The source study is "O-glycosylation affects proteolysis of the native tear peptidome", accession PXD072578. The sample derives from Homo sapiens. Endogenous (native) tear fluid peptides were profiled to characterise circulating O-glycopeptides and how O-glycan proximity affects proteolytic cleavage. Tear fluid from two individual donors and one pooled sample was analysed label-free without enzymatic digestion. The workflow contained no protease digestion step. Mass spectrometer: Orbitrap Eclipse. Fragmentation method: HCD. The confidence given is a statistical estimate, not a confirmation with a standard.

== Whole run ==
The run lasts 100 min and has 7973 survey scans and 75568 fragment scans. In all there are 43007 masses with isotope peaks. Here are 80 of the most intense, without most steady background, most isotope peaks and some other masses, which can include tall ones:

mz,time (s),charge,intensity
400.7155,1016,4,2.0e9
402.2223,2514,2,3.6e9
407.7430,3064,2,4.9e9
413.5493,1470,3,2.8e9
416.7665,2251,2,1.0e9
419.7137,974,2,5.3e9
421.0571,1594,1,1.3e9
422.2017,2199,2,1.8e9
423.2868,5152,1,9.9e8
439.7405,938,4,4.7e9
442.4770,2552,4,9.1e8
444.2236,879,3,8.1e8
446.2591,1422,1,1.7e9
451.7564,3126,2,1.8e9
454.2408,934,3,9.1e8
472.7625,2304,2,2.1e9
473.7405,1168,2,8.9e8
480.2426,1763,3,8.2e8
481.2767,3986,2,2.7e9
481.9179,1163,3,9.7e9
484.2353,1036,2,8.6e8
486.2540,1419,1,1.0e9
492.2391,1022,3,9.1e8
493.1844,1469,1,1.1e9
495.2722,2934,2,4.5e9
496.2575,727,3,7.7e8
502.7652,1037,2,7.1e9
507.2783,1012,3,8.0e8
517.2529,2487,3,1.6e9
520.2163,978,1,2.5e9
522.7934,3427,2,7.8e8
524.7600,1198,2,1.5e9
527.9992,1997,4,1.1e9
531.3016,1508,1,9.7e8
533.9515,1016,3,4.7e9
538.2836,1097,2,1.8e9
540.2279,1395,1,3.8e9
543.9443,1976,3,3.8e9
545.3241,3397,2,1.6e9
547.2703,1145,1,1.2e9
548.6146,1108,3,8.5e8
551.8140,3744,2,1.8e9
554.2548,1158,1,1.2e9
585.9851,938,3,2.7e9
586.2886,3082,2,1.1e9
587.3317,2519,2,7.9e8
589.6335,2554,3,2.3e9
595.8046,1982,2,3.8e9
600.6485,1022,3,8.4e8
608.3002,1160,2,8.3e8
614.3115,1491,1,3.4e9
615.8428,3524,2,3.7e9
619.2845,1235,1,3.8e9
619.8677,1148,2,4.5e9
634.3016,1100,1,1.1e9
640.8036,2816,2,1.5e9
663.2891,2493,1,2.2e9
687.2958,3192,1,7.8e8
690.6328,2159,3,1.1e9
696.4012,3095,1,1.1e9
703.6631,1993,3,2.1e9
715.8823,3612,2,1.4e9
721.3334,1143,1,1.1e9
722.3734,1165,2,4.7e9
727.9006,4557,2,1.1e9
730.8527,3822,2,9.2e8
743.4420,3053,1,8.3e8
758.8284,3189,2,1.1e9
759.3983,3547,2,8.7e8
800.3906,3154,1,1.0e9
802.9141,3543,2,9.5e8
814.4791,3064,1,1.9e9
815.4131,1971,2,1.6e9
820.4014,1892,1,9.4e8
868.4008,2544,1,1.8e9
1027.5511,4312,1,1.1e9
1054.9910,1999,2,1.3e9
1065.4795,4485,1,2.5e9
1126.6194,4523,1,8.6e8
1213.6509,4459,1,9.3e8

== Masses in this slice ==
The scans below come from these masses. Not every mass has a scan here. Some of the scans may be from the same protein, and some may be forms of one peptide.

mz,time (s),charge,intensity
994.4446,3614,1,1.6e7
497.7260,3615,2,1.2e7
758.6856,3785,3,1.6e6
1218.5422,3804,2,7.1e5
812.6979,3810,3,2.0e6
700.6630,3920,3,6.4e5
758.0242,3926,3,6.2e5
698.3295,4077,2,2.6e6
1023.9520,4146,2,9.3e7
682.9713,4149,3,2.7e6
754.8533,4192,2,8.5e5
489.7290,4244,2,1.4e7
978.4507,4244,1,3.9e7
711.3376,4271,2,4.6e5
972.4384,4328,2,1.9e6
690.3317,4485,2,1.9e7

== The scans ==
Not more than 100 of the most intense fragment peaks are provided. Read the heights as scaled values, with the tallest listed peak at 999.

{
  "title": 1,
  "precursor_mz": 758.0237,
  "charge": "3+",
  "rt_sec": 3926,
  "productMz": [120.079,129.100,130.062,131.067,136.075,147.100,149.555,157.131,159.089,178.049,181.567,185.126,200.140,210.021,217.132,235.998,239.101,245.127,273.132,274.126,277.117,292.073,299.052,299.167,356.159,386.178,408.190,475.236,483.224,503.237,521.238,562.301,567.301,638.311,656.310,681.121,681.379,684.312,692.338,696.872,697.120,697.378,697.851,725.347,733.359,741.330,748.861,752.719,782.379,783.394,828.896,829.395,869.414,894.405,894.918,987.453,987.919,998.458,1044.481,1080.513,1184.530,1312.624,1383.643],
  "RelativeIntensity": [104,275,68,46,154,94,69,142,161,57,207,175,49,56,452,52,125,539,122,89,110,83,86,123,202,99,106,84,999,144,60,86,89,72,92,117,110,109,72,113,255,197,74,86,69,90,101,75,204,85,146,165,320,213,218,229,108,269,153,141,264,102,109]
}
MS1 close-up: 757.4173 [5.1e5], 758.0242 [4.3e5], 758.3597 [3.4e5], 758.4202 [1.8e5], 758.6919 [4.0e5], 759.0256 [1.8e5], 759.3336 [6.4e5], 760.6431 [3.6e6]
Peptide candidates:
1) LANWMC(+57.02)LAKWESGYNTRAT (confidence 99%)
From: Lysozyme C (LYZ, P61626)
Ions assigned: 136.075: imm Y | 157.131: a_2 | 159.089: imm W | 185.126: b_2 | 273.132: y_5-17^2 | 299.167: b_3 | 562.301: y_5 | 692.338: y_12^2 | 725.347: y_6 | 782.379: y_7 | 828.896: y_14^2 | 829.395: y_14^2+i | 869.414: y_8 | 894.405: y_15^2 | 987.453: y_16^2 | 998.458: y_9 | 1044.481: y_17^2 | 1184.530: y_10 | 1312.624: y_11 | 1383.643: y_12

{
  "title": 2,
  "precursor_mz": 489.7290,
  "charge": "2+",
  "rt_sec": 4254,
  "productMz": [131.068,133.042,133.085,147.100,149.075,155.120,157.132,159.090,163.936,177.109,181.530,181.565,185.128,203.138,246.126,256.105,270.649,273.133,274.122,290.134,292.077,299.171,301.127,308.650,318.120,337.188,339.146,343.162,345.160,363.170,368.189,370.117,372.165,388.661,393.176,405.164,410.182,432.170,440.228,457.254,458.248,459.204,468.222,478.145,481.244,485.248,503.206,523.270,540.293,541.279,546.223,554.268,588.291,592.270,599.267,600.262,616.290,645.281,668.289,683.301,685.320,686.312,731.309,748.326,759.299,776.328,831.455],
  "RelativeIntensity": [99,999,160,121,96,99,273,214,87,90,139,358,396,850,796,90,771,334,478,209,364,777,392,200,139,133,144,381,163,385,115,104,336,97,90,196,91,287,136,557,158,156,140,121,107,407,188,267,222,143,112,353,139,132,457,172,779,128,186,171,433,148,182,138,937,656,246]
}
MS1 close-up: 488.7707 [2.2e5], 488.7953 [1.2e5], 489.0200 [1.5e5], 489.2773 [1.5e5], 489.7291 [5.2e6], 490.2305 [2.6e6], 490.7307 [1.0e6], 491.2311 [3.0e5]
Peptide candidates:
1) LANWMC(+57.02)LA (confidence 85%)
2) other (confidence 15%)
From: Lysozyme C (LYZ, P61626)
Ions assigned: 133.042: imm C(cam) | 157.132: a_2 | 159.090: imm W | 185.128: b_2 | 203.138: y_2 | 299.171: b_3 | 345.160: y_3-18 | 363.170: y_3 | 372.165: internal ANW | 405.164: internal MC(+57.02)L | 432.170: internal NWM | 457.254: a_4 | 468.222: b_4-17 | 485.248: b_4 | 503.206: internal ANWM | 588.291: a_5 | 599.267: b_5-17 | 616.290: b_5 | 748.326: a_6 | 759.299: b_6-17 | 776.328: b_6

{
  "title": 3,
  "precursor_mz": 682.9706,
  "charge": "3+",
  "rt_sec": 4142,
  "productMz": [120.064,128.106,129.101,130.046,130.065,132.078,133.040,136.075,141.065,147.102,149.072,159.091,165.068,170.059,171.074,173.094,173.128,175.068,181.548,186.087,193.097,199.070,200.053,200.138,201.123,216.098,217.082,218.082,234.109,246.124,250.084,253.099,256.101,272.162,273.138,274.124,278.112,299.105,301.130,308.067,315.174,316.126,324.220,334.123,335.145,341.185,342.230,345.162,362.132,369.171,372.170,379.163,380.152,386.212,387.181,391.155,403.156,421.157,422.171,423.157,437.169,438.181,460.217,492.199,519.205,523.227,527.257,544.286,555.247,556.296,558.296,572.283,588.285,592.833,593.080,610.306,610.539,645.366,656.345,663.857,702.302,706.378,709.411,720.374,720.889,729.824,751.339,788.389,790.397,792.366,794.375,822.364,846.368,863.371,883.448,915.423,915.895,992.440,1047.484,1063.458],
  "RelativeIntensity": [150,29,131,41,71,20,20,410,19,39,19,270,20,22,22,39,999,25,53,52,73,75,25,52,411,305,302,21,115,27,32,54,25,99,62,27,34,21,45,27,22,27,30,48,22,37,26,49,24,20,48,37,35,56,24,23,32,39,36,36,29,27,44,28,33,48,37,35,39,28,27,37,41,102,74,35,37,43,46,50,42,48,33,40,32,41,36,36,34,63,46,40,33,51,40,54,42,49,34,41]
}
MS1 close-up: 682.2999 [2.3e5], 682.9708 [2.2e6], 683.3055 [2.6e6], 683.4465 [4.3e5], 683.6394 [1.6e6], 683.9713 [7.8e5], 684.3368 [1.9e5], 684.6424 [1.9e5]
Peptide candidates:
1) SLANWM(+15.99)C(+57.02)LAKWESGYNT (confidence 90%)
From: Lysozyme C (LYZ, P61626)
Ions assigned: 120.064: y_1 | 136.075: imm Y | 159.091: imm W | 173.128: a_2 | 186.087: internal AN | 200.138: internal AK | 201.123: b_2 | 216.098: y_2-18 | 217.082: y_2-17 | 234.109: y_2 | 272.162: b_3 | 274.124: internal C(+57.02)L | 278.112: internal YN | 301.130: internal NW | 334.123: internal WM(+15.99) | 345.162: internal C(+57.02)LA | 369.171: b_4-17 | 379.163: y_3-18 | 380.152: y_3-17 | 421.157: internal M(+15.99)C(+57.02)L | 437.169: y_4-17 | 519.205: internal ANWM(+15.99) | 544.286: a_5 | 555.247: b_5-17 | 572.283: b_5 | 702.302: b_6-17 | 822.364: y_13-18^2 | 992.440: b_8 | 1063.458: b_9

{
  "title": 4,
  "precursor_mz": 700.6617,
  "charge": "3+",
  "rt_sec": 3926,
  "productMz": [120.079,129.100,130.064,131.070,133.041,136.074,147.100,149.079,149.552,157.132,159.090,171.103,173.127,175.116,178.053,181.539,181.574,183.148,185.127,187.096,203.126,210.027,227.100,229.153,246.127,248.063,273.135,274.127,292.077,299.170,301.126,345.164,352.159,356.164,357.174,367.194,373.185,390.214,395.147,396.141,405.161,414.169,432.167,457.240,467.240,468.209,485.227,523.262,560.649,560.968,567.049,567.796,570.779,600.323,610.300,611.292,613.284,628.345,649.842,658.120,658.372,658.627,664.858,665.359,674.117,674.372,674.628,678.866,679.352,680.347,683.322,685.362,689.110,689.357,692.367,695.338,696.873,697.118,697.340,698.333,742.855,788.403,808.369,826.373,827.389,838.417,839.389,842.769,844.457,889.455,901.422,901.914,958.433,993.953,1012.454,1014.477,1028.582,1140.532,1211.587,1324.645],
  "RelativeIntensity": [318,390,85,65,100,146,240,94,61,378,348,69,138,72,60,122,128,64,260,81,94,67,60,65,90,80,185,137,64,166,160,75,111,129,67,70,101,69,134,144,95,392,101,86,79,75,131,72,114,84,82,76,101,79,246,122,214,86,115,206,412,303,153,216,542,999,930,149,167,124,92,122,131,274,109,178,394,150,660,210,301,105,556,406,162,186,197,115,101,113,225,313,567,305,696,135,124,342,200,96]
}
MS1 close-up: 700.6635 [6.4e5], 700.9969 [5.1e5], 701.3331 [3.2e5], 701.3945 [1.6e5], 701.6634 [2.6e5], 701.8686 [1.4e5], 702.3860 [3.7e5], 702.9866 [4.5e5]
Relative to scan 1, this peptide measures about 172.09 Da lighter. Shared peaks include that scan's b_2 and b_3. Moved by the same mass: that scan's y_5 to 390.214 (y_3 here), y_7 to 610.300 (y_5 here), y_8 to 697.340 (y_6 here), y_9 to 826.373 (y_7 here), y_10 to 1012.454 (y_8 here).
Peptide candidates:
1) LANWMC(+57.02)LAKWESGYNTR (confidence 99%)
From: Lysozyme C (LYZ, P61626)
Ions assigned: 136.074: imm Y | 157.132: a_2 | 159.090: imm W | 175.116: y_1 | 185.127: b_2 | 187.096: y_3-17^2 | 299.170: b_3 | 345.164: internal C(+57.02)LA | 373.185: y_3-17 | 390.214: y_3 | 467.240: b_4-18 | 570.779: y_9^2 | 610.300: y_5 | 697.340: y_6 | 742.855: y_12^2 | 808.369: y_13^2 | 826.373: y_7 | 901.422: y_14^2 | 958.433: y_15^2 | 993.953: y_16^2 | 1012.454: y_8 | 1140.532: y_9 | 1211.587: y_10 | 1324.645: y_11

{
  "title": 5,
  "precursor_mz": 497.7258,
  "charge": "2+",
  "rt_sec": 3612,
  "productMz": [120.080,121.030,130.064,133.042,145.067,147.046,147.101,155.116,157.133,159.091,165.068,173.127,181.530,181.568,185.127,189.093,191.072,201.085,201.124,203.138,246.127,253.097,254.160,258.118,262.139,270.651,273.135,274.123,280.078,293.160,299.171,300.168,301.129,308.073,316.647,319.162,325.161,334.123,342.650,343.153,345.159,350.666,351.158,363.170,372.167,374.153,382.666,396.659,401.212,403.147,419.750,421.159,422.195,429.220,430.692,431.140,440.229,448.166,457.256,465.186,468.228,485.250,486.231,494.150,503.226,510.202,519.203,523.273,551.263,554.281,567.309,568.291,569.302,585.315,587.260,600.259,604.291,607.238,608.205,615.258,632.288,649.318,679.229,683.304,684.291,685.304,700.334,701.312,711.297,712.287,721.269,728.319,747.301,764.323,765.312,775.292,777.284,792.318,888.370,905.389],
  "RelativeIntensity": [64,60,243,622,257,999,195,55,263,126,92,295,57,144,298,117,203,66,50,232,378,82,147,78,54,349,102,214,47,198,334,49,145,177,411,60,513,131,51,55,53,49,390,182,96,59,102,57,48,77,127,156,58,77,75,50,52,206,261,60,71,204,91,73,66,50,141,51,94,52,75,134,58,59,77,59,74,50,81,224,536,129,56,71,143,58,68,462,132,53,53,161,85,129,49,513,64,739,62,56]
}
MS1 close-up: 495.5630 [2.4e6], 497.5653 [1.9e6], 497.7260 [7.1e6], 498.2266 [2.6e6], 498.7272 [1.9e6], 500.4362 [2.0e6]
Against scan 2, the neutral mass is about 15.99 Da heavier. The peaks in common include that scan's b_2, b_3, b_4, y_2 and y_3. Moved by the same mass: scan 2's b_5 to 632.288, b_6 to 792.318.
Peptide candidates:
1) LANWM(+15.99)C(+57.02)LA (confidence 95%)
From: Lysozyme C (LYZ, P61626)
Ions assigned: 133.042: imm C(cam) | 157.133: a_2 | 159.091: imm W | 185.127: b_2 | 203.138: y_2 | 299.171: b_3 | 345.159: y_3-18 | 363.170: y_3 | 372.167: internal ANW | 421.159: internal M(+15.99)C(+57.02)L | 448.166: internal NWM(+15.99) | 457.256: a_4 | 468.228: b_4-17 | 485.250: b_4 | 494.150: internal WM(+15.99)C(+57.02) | 510.202: y_4 | 519.203: internal ANWM(+15.99) | 604.291: a_5 | 607.238: internal WM(+15.99)C(+57.02)L | 615.258: b_5-17 | 632.288: b_5 | 728.319: b_6-64 | 764.323: a_6 | 775.292: b_6-17 | 792.318: b_6 | 888.370: b_7-17 | 905.389: b_7

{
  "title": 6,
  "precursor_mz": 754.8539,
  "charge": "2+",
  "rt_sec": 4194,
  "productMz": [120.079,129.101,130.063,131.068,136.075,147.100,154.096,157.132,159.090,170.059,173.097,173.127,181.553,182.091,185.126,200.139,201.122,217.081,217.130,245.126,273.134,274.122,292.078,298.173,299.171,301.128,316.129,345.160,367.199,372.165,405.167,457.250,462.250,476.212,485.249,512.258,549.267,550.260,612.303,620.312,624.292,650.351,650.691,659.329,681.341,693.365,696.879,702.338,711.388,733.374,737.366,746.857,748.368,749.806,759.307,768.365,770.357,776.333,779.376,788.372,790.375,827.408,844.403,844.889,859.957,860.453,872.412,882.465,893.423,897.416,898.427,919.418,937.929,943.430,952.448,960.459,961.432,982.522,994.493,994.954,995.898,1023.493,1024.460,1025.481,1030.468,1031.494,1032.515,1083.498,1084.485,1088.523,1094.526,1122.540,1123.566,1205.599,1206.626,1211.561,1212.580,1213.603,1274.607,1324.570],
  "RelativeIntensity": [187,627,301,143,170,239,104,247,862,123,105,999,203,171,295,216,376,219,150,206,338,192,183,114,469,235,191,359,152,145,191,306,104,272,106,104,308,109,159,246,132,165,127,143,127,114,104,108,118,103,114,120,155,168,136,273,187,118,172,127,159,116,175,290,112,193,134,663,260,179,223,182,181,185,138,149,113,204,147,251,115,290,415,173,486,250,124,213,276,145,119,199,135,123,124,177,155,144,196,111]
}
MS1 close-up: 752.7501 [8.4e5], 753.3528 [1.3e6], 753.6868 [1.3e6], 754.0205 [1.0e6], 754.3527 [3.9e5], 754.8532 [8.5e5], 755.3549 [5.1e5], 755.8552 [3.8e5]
Relative to scan 2, the neutral mass is about 530.25 Da heavier. The peaks in common include scan 2's b_2, b_3, b_4 and b_6. Moved by the same mass: that scan's y_2 to 733.374 (y_6 here), y_3 to 893.423 (y_7 here).
Peptide candidates:
1) LANWMC(+57.02)LAKWES (confidence 99%)
From: Lysozyme C (LYZ, P61626)
Ions assigned: 157.132: a_2 | 159.090: imm W | 185.126: b_2 | 217.081: y_2-18 | 299.171: b_3 | 345.160: internal C(+57.02)LA | 367.199: y_6^2 | 372.165: internal ANW | 485.249: b_4 | 549.267: y_4 | 620.312: y_5 | 702.338: b_11^2 | 733.374: y_6 | 759.307: b_6-17 | 776.333: b_6 | 893.423: y_7 | 943.430: b_8-17 | 960.459: b_8 | 1024.460: y_8 | 1088.523: b_9 | 1274.607: b_10 | 1324.570: y_10

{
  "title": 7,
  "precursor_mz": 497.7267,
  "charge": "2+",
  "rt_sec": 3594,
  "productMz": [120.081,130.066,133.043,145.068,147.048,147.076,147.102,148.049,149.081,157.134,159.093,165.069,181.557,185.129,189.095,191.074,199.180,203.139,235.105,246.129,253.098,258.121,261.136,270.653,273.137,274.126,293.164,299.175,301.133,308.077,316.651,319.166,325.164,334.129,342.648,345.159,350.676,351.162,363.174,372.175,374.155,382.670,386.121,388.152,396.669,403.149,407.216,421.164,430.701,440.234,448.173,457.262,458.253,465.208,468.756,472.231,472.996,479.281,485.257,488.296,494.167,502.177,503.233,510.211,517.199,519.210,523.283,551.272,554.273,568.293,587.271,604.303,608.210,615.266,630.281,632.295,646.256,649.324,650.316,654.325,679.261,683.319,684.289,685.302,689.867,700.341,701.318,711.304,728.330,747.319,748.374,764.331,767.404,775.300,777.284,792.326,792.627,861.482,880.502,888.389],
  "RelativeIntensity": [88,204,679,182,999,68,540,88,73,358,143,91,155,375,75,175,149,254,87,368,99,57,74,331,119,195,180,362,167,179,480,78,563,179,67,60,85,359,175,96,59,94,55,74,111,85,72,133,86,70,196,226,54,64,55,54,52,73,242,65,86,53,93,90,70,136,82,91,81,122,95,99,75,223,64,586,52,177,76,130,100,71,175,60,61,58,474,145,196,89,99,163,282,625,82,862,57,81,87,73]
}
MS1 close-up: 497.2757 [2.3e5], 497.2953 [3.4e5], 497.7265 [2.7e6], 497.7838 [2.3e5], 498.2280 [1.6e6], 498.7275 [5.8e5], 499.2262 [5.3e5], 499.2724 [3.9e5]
Same precursor as scan 5 and at about the same time. Shared peaks include that scan's b_2, b_3, b_4, b_5, b_6, y_2, y_3 and y_4.
Peptide candidates:
1) LANWM(+15.99)C(+57.02)LA (confidence 90%)
From: Lysozyme C (LYZ, P61626)
Ions assigned: 133.043: imm C(cam) | 157.134: a_2 | 159.093: imm W | 185.129: b_2 | 203.139: y_2 | 299.175: b_3 | 363.174: y_3 | 421.164: internal M(+15.99)C(+57.02)L | 448.173: internal NWM(+15.99) | 457.262: a_4 | 485.257: b_4 | 510.211: y_4 | 519.210: internal ANWM(+15.99) | 568.293: b_5-64 | 615.266: b_5-17 | 632.295: b_5 | 728.330: b_6-64 | 764.331: a_6 | 775.300: b_6-17 | 792.326: b_6 | 888.389: b_7-17

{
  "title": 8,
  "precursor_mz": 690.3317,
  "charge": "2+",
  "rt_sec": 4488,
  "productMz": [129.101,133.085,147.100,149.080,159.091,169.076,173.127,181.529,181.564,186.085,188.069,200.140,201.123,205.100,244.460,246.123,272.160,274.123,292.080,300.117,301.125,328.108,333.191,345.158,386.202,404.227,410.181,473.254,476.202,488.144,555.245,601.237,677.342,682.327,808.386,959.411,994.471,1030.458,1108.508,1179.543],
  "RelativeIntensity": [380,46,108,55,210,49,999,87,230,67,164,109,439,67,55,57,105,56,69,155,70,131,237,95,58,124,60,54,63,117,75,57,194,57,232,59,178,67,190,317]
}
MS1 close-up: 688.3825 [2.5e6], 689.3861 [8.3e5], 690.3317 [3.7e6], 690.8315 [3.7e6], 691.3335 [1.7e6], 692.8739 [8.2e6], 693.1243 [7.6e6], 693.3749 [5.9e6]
Peptide candidates:
1) SLANWMC(+57.02)LAKW (confidence 99%)
From: Lysozyme C (LYZ, P61626)
Ions assigned: 159.091: imm W | 173.127: a_2 | 186.085: internal AN | 200.140: internal AK | 201.123: b_2 | 205.100: y_1 | 272.160: b_3 | 274.123: internal C(+57.02)L | 292.080: internal MC(+57.02) | 333.191: y_2 | 345.158: internal C(+57.02)LA | 386.202: b_4 | 404.227: y_3 | 473.254: internal C(+57.02)LAK | 476.202: internal MC(+57.02)LA | 677.342: y_5 | 808.386: y_6 | 959.411: b_8-17 | 994.471: y_7 | 1030.458: b_9-17 | 1108.508: y_8 | 1179.543: y_9

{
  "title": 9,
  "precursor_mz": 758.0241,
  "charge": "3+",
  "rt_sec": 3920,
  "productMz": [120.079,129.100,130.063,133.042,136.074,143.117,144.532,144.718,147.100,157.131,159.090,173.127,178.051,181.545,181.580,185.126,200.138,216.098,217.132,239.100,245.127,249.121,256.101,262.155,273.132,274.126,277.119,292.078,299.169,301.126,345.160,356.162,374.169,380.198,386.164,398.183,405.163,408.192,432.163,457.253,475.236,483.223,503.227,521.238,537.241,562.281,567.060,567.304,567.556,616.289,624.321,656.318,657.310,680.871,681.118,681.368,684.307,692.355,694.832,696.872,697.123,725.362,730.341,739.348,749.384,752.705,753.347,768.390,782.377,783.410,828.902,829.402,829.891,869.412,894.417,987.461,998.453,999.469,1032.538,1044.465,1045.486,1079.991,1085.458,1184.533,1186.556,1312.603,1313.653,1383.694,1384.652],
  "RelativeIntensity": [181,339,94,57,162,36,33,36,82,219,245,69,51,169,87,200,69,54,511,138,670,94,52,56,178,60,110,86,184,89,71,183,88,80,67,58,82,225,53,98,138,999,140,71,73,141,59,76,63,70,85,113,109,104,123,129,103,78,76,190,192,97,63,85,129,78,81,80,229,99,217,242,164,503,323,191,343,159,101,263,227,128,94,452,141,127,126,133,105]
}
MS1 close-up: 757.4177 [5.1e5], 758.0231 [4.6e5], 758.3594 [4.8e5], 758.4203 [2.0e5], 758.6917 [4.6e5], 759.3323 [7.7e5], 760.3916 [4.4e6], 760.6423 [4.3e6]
The same precursor as scan 1 and at about the same time. The peaks in common include that scan's y_8, y_9, y_10, y_11, y_14^2, y_15^2, y_16^2 and y_17^2.
Peptide candidates:
1) LANWMC(+57.02)LAKWESGYNTRAT (confidence 99%)
From: Lysozyme C (LYZ, P61626)
Ions assigned: 133.042: imm C(cam) | 136.074: imm Y | 157.131: a_2 | 159.090: imm W | 185.126: b_2 | 273.132: y_5-17^2 | 299.169: b_3 | 345.160: internal C(+57.02)LA | 405.163: internal MC(+57.02)L | 616.289: b_5 | 725.362: y_6 | 782.377: y_7 | 828.902: y_14^2 | 829.402: y_14^2+i | 869.412: y_8 | 894.417: y_15^2 | 987.461: y_16^2 | 998.453: y_9 | 1044.465: y_17^2 | 1079.991: y_18^2 | 1184.533: y_10 | 1312.603: y_11

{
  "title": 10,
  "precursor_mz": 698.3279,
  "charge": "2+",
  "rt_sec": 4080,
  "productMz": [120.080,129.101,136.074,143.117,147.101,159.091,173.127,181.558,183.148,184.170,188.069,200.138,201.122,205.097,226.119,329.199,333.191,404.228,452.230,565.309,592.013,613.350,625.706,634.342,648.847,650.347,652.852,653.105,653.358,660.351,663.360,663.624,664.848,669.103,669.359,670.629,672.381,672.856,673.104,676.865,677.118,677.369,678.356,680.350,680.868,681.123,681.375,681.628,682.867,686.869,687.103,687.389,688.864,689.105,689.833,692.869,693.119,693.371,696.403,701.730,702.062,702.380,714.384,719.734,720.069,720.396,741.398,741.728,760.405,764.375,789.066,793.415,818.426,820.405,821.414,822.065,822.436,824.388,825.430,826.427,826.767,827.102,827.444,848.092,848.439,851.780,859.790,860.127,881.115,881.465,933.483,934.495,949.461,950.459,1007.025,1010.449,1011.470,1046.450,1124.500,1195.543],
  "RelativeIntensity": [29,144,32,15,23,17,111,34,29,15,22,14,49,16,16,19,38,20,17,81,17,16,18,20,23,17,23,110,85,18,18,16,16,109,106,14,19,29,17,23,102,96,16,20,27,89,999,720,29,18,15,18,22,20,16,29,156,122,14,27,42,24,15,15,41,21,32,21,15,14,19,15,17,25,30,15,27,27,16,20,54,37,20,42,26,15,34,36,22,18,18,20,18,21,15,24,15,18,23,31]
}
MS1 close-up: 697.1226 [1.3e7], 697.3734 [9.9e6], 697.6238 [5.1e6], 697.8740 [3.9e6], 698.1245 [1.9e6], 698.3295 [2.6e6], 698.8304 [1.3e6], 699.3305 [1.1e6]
Compared with scan 8, this peptide measures about 15.99 Da heavier. The peaks in common include that scan's b_2, y_1, y_2 and y_3. Shifted by that mass: scan 8's y_6 to 824.388, y_7 to 1010.449, y_8 to 1124.500, y_9 to 1195.543.
Peptide candidates:
1) SLANWM(+15.99)C(+57.02)LAKW (confidence 90%)
From: Lysozyme C (LYZ, P61626)
Ions assigned: 159.091: imm W | 173.127: a_2 | 201.122: b_2 | 205.097: y_1 | 333.191: y_2 | 404.228: y_3 | 824.388: y_6 | 1010.449: y_7 | 1046.450: b_9-17 | 1124.500: y_8 | 1195.543: y_9

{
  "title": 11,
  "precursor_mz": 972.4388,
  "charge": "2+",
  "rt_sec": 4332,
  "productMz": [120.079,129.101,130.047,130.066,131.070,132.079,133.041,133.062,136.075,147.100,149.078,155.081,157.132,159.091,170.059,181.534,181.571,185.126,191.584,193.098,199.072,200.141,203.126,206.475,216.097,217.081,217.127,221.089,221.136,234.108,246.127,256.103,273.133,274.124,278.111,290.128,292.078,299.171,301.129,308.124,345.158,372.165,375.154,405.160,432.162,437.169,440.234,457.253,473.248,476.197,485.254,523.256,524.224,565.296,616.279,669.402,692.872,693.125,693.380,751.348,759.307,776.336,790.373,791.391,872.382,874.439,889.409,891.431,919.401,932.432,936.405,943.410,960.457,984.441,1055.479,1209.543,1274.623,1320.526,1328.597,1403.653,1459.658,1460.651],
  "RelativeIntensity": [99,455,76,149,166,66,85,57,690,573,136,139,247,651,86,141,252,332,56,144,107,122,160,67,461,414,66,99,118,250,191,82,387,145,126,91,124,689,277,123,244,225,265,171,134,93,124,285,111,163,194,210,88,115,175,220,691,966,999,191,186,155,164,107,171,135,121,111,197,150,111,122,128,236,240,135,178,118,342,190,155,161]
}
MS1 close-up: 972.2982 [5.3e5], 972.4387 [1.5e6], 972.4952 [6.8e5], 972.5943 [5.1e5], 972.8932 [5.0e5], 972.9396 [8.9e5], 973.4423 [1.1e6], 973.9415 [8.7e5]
Against scan 4, this peptide measures about 156.10 Da lighter. The peaks in common include scan 4's b_2 and b_3. Shifted by that mass: scan 4's y_3 to 234.108 (y_2 here), y_9 to 984.441 (y_8 here), y_10 to 1055.479 (y_9 here).
Peptide candidates:
1) LANWMC(+57.02)LAKWESGYNT (confidence 99%)
From: Lysozyme C (LYZ, P61626)
Ions assigned: 136.075: imm Y | 157.132: a_2 | 159.091: imm W | 185.126: b_2 | 216.097: y_2-18 | 217.081: y_2-17 | 234.108: y_2 | 299.171: b_3 | 308.124: internal SGY | 345.158: internal C(+57.02)LA | 372.165: internal ANW | 405.160: internal MC(+57.02)L | 437.169: y_4-17 | 457.253: a_4 | 476.197: internal MC(+57.02)LA | 485.254: b_4 | 616.279: b_5 | 759.307: b_6-17 | 776.336: b_6 | 872.382: b_7-17 | 889.409: b_7 | 943.410: b_8-17 | 960.457: b_8 | 984.441: y_8 | 1055.479: y_9 | 1274.623: b_10 | 1328.597: y_11 | 1403.653: b_11 | 1459.658: y_12 | 1460.651: y_12+i

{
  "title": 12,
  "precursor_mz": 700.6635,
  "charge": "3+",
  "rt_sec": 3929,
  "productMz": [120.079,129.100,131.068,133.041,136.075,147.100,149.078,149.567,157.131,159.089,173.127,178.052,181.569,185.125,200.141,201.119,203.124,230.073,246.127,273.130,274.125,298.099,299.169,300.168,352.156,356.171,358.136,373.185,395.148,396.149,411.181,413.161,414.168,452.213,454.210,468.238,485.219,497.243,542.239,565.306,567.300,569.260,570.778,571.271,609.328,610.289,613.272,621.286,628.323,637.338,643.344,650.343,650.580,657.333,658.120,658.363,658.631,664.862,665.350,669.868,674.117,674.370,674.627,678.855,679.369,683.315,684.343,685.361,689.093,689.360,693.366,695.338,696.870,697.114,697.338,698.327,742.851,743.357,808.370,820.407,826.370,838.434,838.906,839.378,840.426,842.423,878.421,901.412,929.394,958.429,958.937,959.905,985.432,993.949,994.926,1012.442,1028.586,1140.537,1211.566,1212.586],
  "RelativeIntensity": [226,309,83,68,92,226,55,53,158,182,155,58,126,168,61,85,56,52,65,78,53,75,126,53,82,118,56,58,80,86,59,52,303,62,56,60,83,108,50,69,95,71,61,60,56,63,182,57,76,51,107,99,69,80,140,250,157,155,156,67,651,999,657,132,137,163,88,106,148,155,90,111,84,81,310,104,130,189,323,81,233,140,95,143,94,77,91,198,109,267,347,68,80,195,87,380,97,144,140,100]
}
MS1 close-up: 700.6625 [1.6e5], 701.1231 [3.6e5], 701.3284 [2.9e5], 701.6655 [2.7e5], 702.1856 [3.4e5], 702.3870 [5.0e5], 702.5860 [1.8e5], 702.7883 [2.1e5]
The same precursor as scan 4 and at about the same time. The peaks in common include that scan's y_9, y_9^2, y_10, y_12^2, y_13^2, y_14^2, y_15^2 and y_16^2.
Peptide candidates:
1) LANWMC(+57.02)LAKWESGYNTR (confidence 99%)
From: Lysozyme C (LYZ, P61626)
Ions assigned: 133.041: imm C(cam) | 136.075: imm Y | 157.131: a_2 | 159.089: imm W | 185.125: b_2 | 299.169: b_3 | 373.185: y_3-17 | 570.778: y_9^2 | 610.289: y_5 | 697.338: y_6 | 742.851: y_12^2 | 743.357: y_12^2+i | 808.370: y_13^2 | 826.370: y_7 | 901.412: y_14^2 | 958.429: y_15^2 | 958.937: y_15^2+i | 985.432: y_16-17^2 | 993.949: y_16^2 | 1012.442: y_8 | 1140.537: y_9 | 1211.566: y_10

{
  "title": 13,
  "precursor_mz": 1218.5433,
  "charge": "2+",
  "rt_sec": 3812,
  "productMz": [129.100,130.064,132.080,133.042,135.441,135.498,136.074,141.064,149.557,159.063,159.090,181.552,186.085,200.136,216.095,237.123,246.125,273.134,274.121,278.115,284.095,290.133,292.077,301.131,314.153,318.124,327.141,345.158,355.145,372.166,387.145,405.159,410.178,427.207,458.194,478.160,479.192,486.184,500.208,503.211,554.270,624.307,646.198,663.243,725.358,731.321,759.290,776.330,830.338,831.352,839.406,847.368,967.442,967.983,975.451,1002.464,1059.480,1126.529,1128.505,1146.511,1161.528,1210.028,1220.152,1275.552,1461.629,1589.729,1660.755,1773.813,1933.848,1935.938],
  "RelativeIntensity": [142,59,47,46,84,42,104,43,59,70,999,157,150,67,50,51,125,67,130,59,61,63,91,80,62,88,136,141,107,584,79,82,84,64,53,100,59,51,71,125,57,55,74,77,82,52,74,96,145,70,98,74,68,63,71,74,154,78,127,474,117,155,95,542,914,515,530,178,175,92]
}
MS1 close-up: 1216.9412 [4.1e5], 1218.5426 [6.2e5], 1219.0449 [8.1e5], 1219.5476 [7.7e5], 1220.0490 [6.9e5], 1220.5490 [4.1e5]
Peptide candidates:
1) ANWMC(+57.02)LAKWESGYNTRATNY (confidence 99%)
From: Lysozyme C (LYZ, P61626)
Ions assigned: 133.042: imm C(cam) | 136.074: imm Y | 159.090: imm W | 186.085: b_2 | 216.095: internal NT | 246.125: internal C(+57.02)L-28 | 274.121: internal C(+57.02)L | 278.115: y_2-18 | 290.133: internal WM-28 | 292.077: internal MC(+57.02) | 318.124: internal WM | 345.158: internal C(+57.02)LA | 355.145: b_3-17 | 372.166: b_3 | 405.159: internal MC(+57.02)L | 486.184: b_4-17 | 503.211: b_4 | 624.307: y_5 | 663.243: b_5 | 725.358: y_6 | 731.321: y_12^2 | 759.290: b_6-17 | 776.330: b_6 | 830.338: b_7-17 | 839.406: y_7 | 847.368: b_7 | 967.442: y_16^2 | 975.451: b_8 | 1002.464: y_8 | 1059.480: y_9 | 1128.505: y_10-18 | 1146.511: y_10 | 1161.528: b_9 | 1210.028: precursor-17^2 | 1275.552: y_11 | 1461.629: y_12 | 1589.729: y_13 | 1660.755: y_14 | 1933.848: y_16

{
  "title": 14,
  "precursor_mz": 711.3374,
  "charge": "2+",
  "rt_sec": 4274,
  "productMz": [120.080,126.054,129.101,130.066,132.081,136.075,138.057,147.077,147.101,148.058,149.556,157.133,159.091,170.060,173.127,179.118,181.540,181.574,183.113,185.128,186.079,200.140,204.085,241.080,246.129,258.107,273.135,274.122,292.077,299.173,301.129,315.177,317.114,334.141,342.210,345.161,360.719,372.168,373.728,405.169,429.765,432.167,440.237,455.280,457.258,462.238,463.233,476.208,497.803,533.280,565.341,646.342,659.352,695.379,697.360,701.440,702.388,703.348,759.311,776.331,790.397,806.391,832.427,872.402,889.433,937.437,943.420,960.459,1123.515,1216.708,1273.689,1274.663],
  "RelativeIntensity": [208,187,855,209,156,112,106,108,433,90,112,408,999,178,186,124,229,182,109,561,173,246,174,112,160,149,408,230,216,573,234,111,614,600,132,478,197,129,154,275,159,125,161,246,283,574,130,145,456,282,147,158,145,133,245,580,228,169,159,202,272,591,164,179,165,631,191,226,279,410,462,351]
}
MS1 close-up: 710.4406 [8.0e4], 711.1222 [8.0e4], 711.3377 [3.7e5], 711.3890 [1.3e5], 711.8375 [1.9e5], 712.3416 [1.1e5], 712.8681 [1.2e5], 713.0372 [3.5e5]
Against scan 6, this peptide measures about 87.03 Da lighter. The peaks in common include scan 6's b_2, b_3, b_6 and b_8. Moved by the same mass: that scan's y_4 to 462.238 (y_3 here), y_5 to 533.280 (y_4 here), y_7 to 806.391 (y_6 here), y_8 to 937.437 (y_7 here).
Peptide candidates:
1) LANWMC(+57.02)LAKWE (confidence 99%)
From: Lysozyme C (LYZ, P61626)
Ions assigned: 148.058: y_1 | 157.133: a_2 | 159.091: imm W | 185.128: b_2 | 299.173: b_3 | 334.141: y_2 | 345.161: internal C(+57.02)LA | 372.168: internal ANW | 405.169: internal MC(+57.02)L | 462.238: y_3 | 533.280: y_4 | 759.311: b_6-17 | 776.331: b_6 | 806.391: y_6 | 872.402: b_7-17 | 937.437: y_7 | 943.420: b_8-17 | 960.459: b_8 | 1123.515: y_8

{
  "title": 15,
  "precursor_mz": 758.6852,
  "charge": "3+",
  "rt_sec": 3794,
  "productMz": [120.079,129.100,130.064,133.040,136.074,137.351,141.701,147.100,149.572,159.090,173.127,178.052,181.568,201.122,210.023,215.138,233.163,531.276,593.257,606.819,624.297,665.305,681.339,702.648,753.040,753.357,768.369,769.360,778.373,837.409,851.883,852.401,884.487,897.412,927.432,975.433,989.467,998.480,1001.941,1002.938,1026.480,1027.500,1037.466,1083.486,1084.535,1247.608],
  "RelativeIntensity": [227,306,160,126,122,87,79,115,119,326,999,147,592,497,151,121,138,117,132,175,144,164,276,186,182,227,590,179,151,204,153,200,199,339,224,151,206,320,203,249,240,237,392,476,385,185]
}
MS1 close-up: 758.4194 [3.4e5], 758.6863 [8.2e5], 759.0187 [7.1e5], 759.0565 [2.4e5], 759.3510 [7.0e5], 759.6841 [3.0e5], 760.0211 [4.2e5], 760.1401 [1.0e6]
Peptide candidates:
1) SLANWM(+15.99)C(+57.02)LAKWESGYNTRA (confidence 90%)
From: Lysozyme C (LYZ, P61626)
Ions assigned: 136.074: imm Y | 159.090: imm W | 173.127: a_2 | 201.122: b_2 | 681.339: y_6 | 768.369: y_7 | 769.360: y_13-18^2 | 778.373: y_13^2 | 851.883: y_14^2 | 897.412: y_8 | 1001.941: y_16^2 | 1037.466: y_17^2 | 1083.486: y_9

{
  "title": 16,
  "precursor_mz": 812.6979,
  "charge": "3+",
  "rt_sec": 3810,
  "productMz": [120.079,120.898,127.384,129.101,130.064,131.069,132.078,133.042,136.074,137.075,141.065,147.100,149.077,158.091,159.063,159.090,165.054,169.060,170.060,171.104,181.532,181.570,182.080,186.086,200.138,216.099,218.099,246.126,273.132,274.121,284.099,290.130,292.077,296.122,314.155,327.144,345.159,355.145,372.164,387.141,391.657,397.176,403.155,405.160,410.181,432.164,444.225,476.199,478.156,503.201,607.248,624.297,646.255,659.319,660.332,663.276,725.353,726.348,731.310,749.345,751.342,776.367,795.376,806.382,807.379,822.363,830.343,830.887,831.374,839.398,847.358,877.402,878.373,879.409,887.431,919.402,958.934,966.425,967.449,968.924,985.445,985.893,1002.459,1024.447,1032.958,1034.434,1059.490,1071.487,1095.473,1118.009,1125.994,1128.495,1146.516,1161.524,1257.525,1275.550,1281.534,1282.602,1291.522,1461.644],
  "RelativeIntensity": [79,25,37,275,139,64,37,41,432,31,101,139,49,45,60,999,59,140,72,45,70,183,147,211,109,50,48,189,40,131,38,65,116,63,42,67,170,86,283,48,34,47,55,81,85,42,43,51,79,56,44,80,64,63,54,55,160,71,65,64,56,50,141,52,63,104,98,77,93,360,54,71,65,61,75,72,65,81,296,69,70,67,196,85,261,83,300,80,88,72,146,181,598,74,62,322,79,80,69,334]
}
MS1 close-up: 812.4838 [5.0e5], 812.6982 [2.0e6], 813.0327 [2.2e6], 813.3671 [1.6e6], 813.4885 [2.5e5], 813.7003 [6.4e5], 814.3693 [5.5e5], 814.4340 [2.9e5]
Same neutral mass as scan 13, at another charge and at about the same time. The peaks in common include that scan's y_7, y_8, y_9, y_10, y_11, y_12, y_12^2 and y_16^2.
Peptide candidates:
1) ANWMC(+57.02)LAKWESGYNTRATNY (confidence 99%)
From: Lysozyme C (LYZ, P61626)
Ions assigned: 133.042: imm C(cam) | 136.074: imm Y | 158.091: a_2 | 159.090: imm W | 169.060: b_2-17 | 182.080: y_1 | 186.086: b_2 | 200.138: internal AK | 246.126: internal C(+57.02)L-28 | 274.121: internal C(+57.02)L | 292.077: internal MC(+57.02) | 296.122: y_2 | 345.159: internal C(+57.02)LA | 355.145: b_3-17 | 372.164: b_3 | 397.176: y_3 | 405.160: internal MC(+57.02)L | 444.225: internal KWE | 476.199: internal MC(+57.02)LA | 478.156: internal WMC(+57.02) | 503.201: b_4 | 624.297: y_5 | 725.353: y_6 | 731.310: y_12^2 | 795.376: y_13^2 | 822.363: y_7-17 | 830.343: b_7-17 | 830.887: y_14^2 | 839.398: y_7 | 847.358: b_7 | 887.431: y_15^2 | 958.934: y_16-17^2 | 967.449: y_16^2 | 985.445: y_8-17 | 1002.459: y_8 | 1024.447: y_17-17^2 | 1032.958: y_17^2 | 1059.490: y_9 | 1125.994: y_18^2 | 1128.495: y_10-18 | 1146.516: y_10 | 1161.524: b_9 | 1257.525: y_11-18 | 1275.550: y_11 | 1461.644: y_12

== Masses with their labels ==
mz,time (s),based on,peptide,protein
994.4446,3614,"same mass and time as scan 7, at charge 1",LANWM(+15.99)C(+57.02)LA,LYZ
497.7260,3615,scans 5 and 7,LANWM(+15.99)C(+57.02)LA,LYZ
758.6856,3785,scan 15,SLANWM(+15.99)C(+57.02)LAKWESGYNTRA,LYZ
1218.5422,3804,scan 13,ANWMC(+57.02)LAKWESGYNTRATNY,LYZ
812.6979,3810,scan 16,ANWMC(+57.02)LAKWESGYNTRATNY,LYZ
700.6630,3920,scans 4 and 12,LANWMC(+57.02)LAKWESGYNTR,LYZ
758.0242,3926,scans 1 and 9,LANWMC(+57.02)LAKWESGYNTRAT,LYZ
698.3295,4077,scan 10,SLANWM(+15.99)C(+57.02)LAKW,LYZ
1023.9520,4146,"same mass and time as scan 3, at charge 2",SLANWM(+15.99)C(+57.02)LAKWESGYNT,LYZ
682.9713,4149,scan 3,SLANWM(+15.99)C(+57.02)LAKWESGYNT,LYZ
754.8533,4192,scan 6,LANWMC(+57.02)LAKWES,LYZ
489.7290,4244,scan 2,LANWMC(+57.02)LA,LYZ
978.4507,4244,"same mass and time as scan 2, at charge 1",LANWMC(+57.02)LA,LYZ
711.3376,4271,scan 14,LANWMC(+57.02)LAKWE,LYZ
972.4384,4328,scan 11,LANWMC(+57.02)LAKWESGYNT,LYZ
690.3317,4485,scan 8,SLANWMC(+57.02)LAKW,LYZ

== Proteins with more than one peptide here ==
- Scans 1, 2, 3, 4, 5, 6, 7, 8, 9, 10, 11, 12, 13, 14, 15 and 16: 10 peptides of Lysozyme C (LYZ, P61626). These scans cover residues 42-63 of its 148 residues.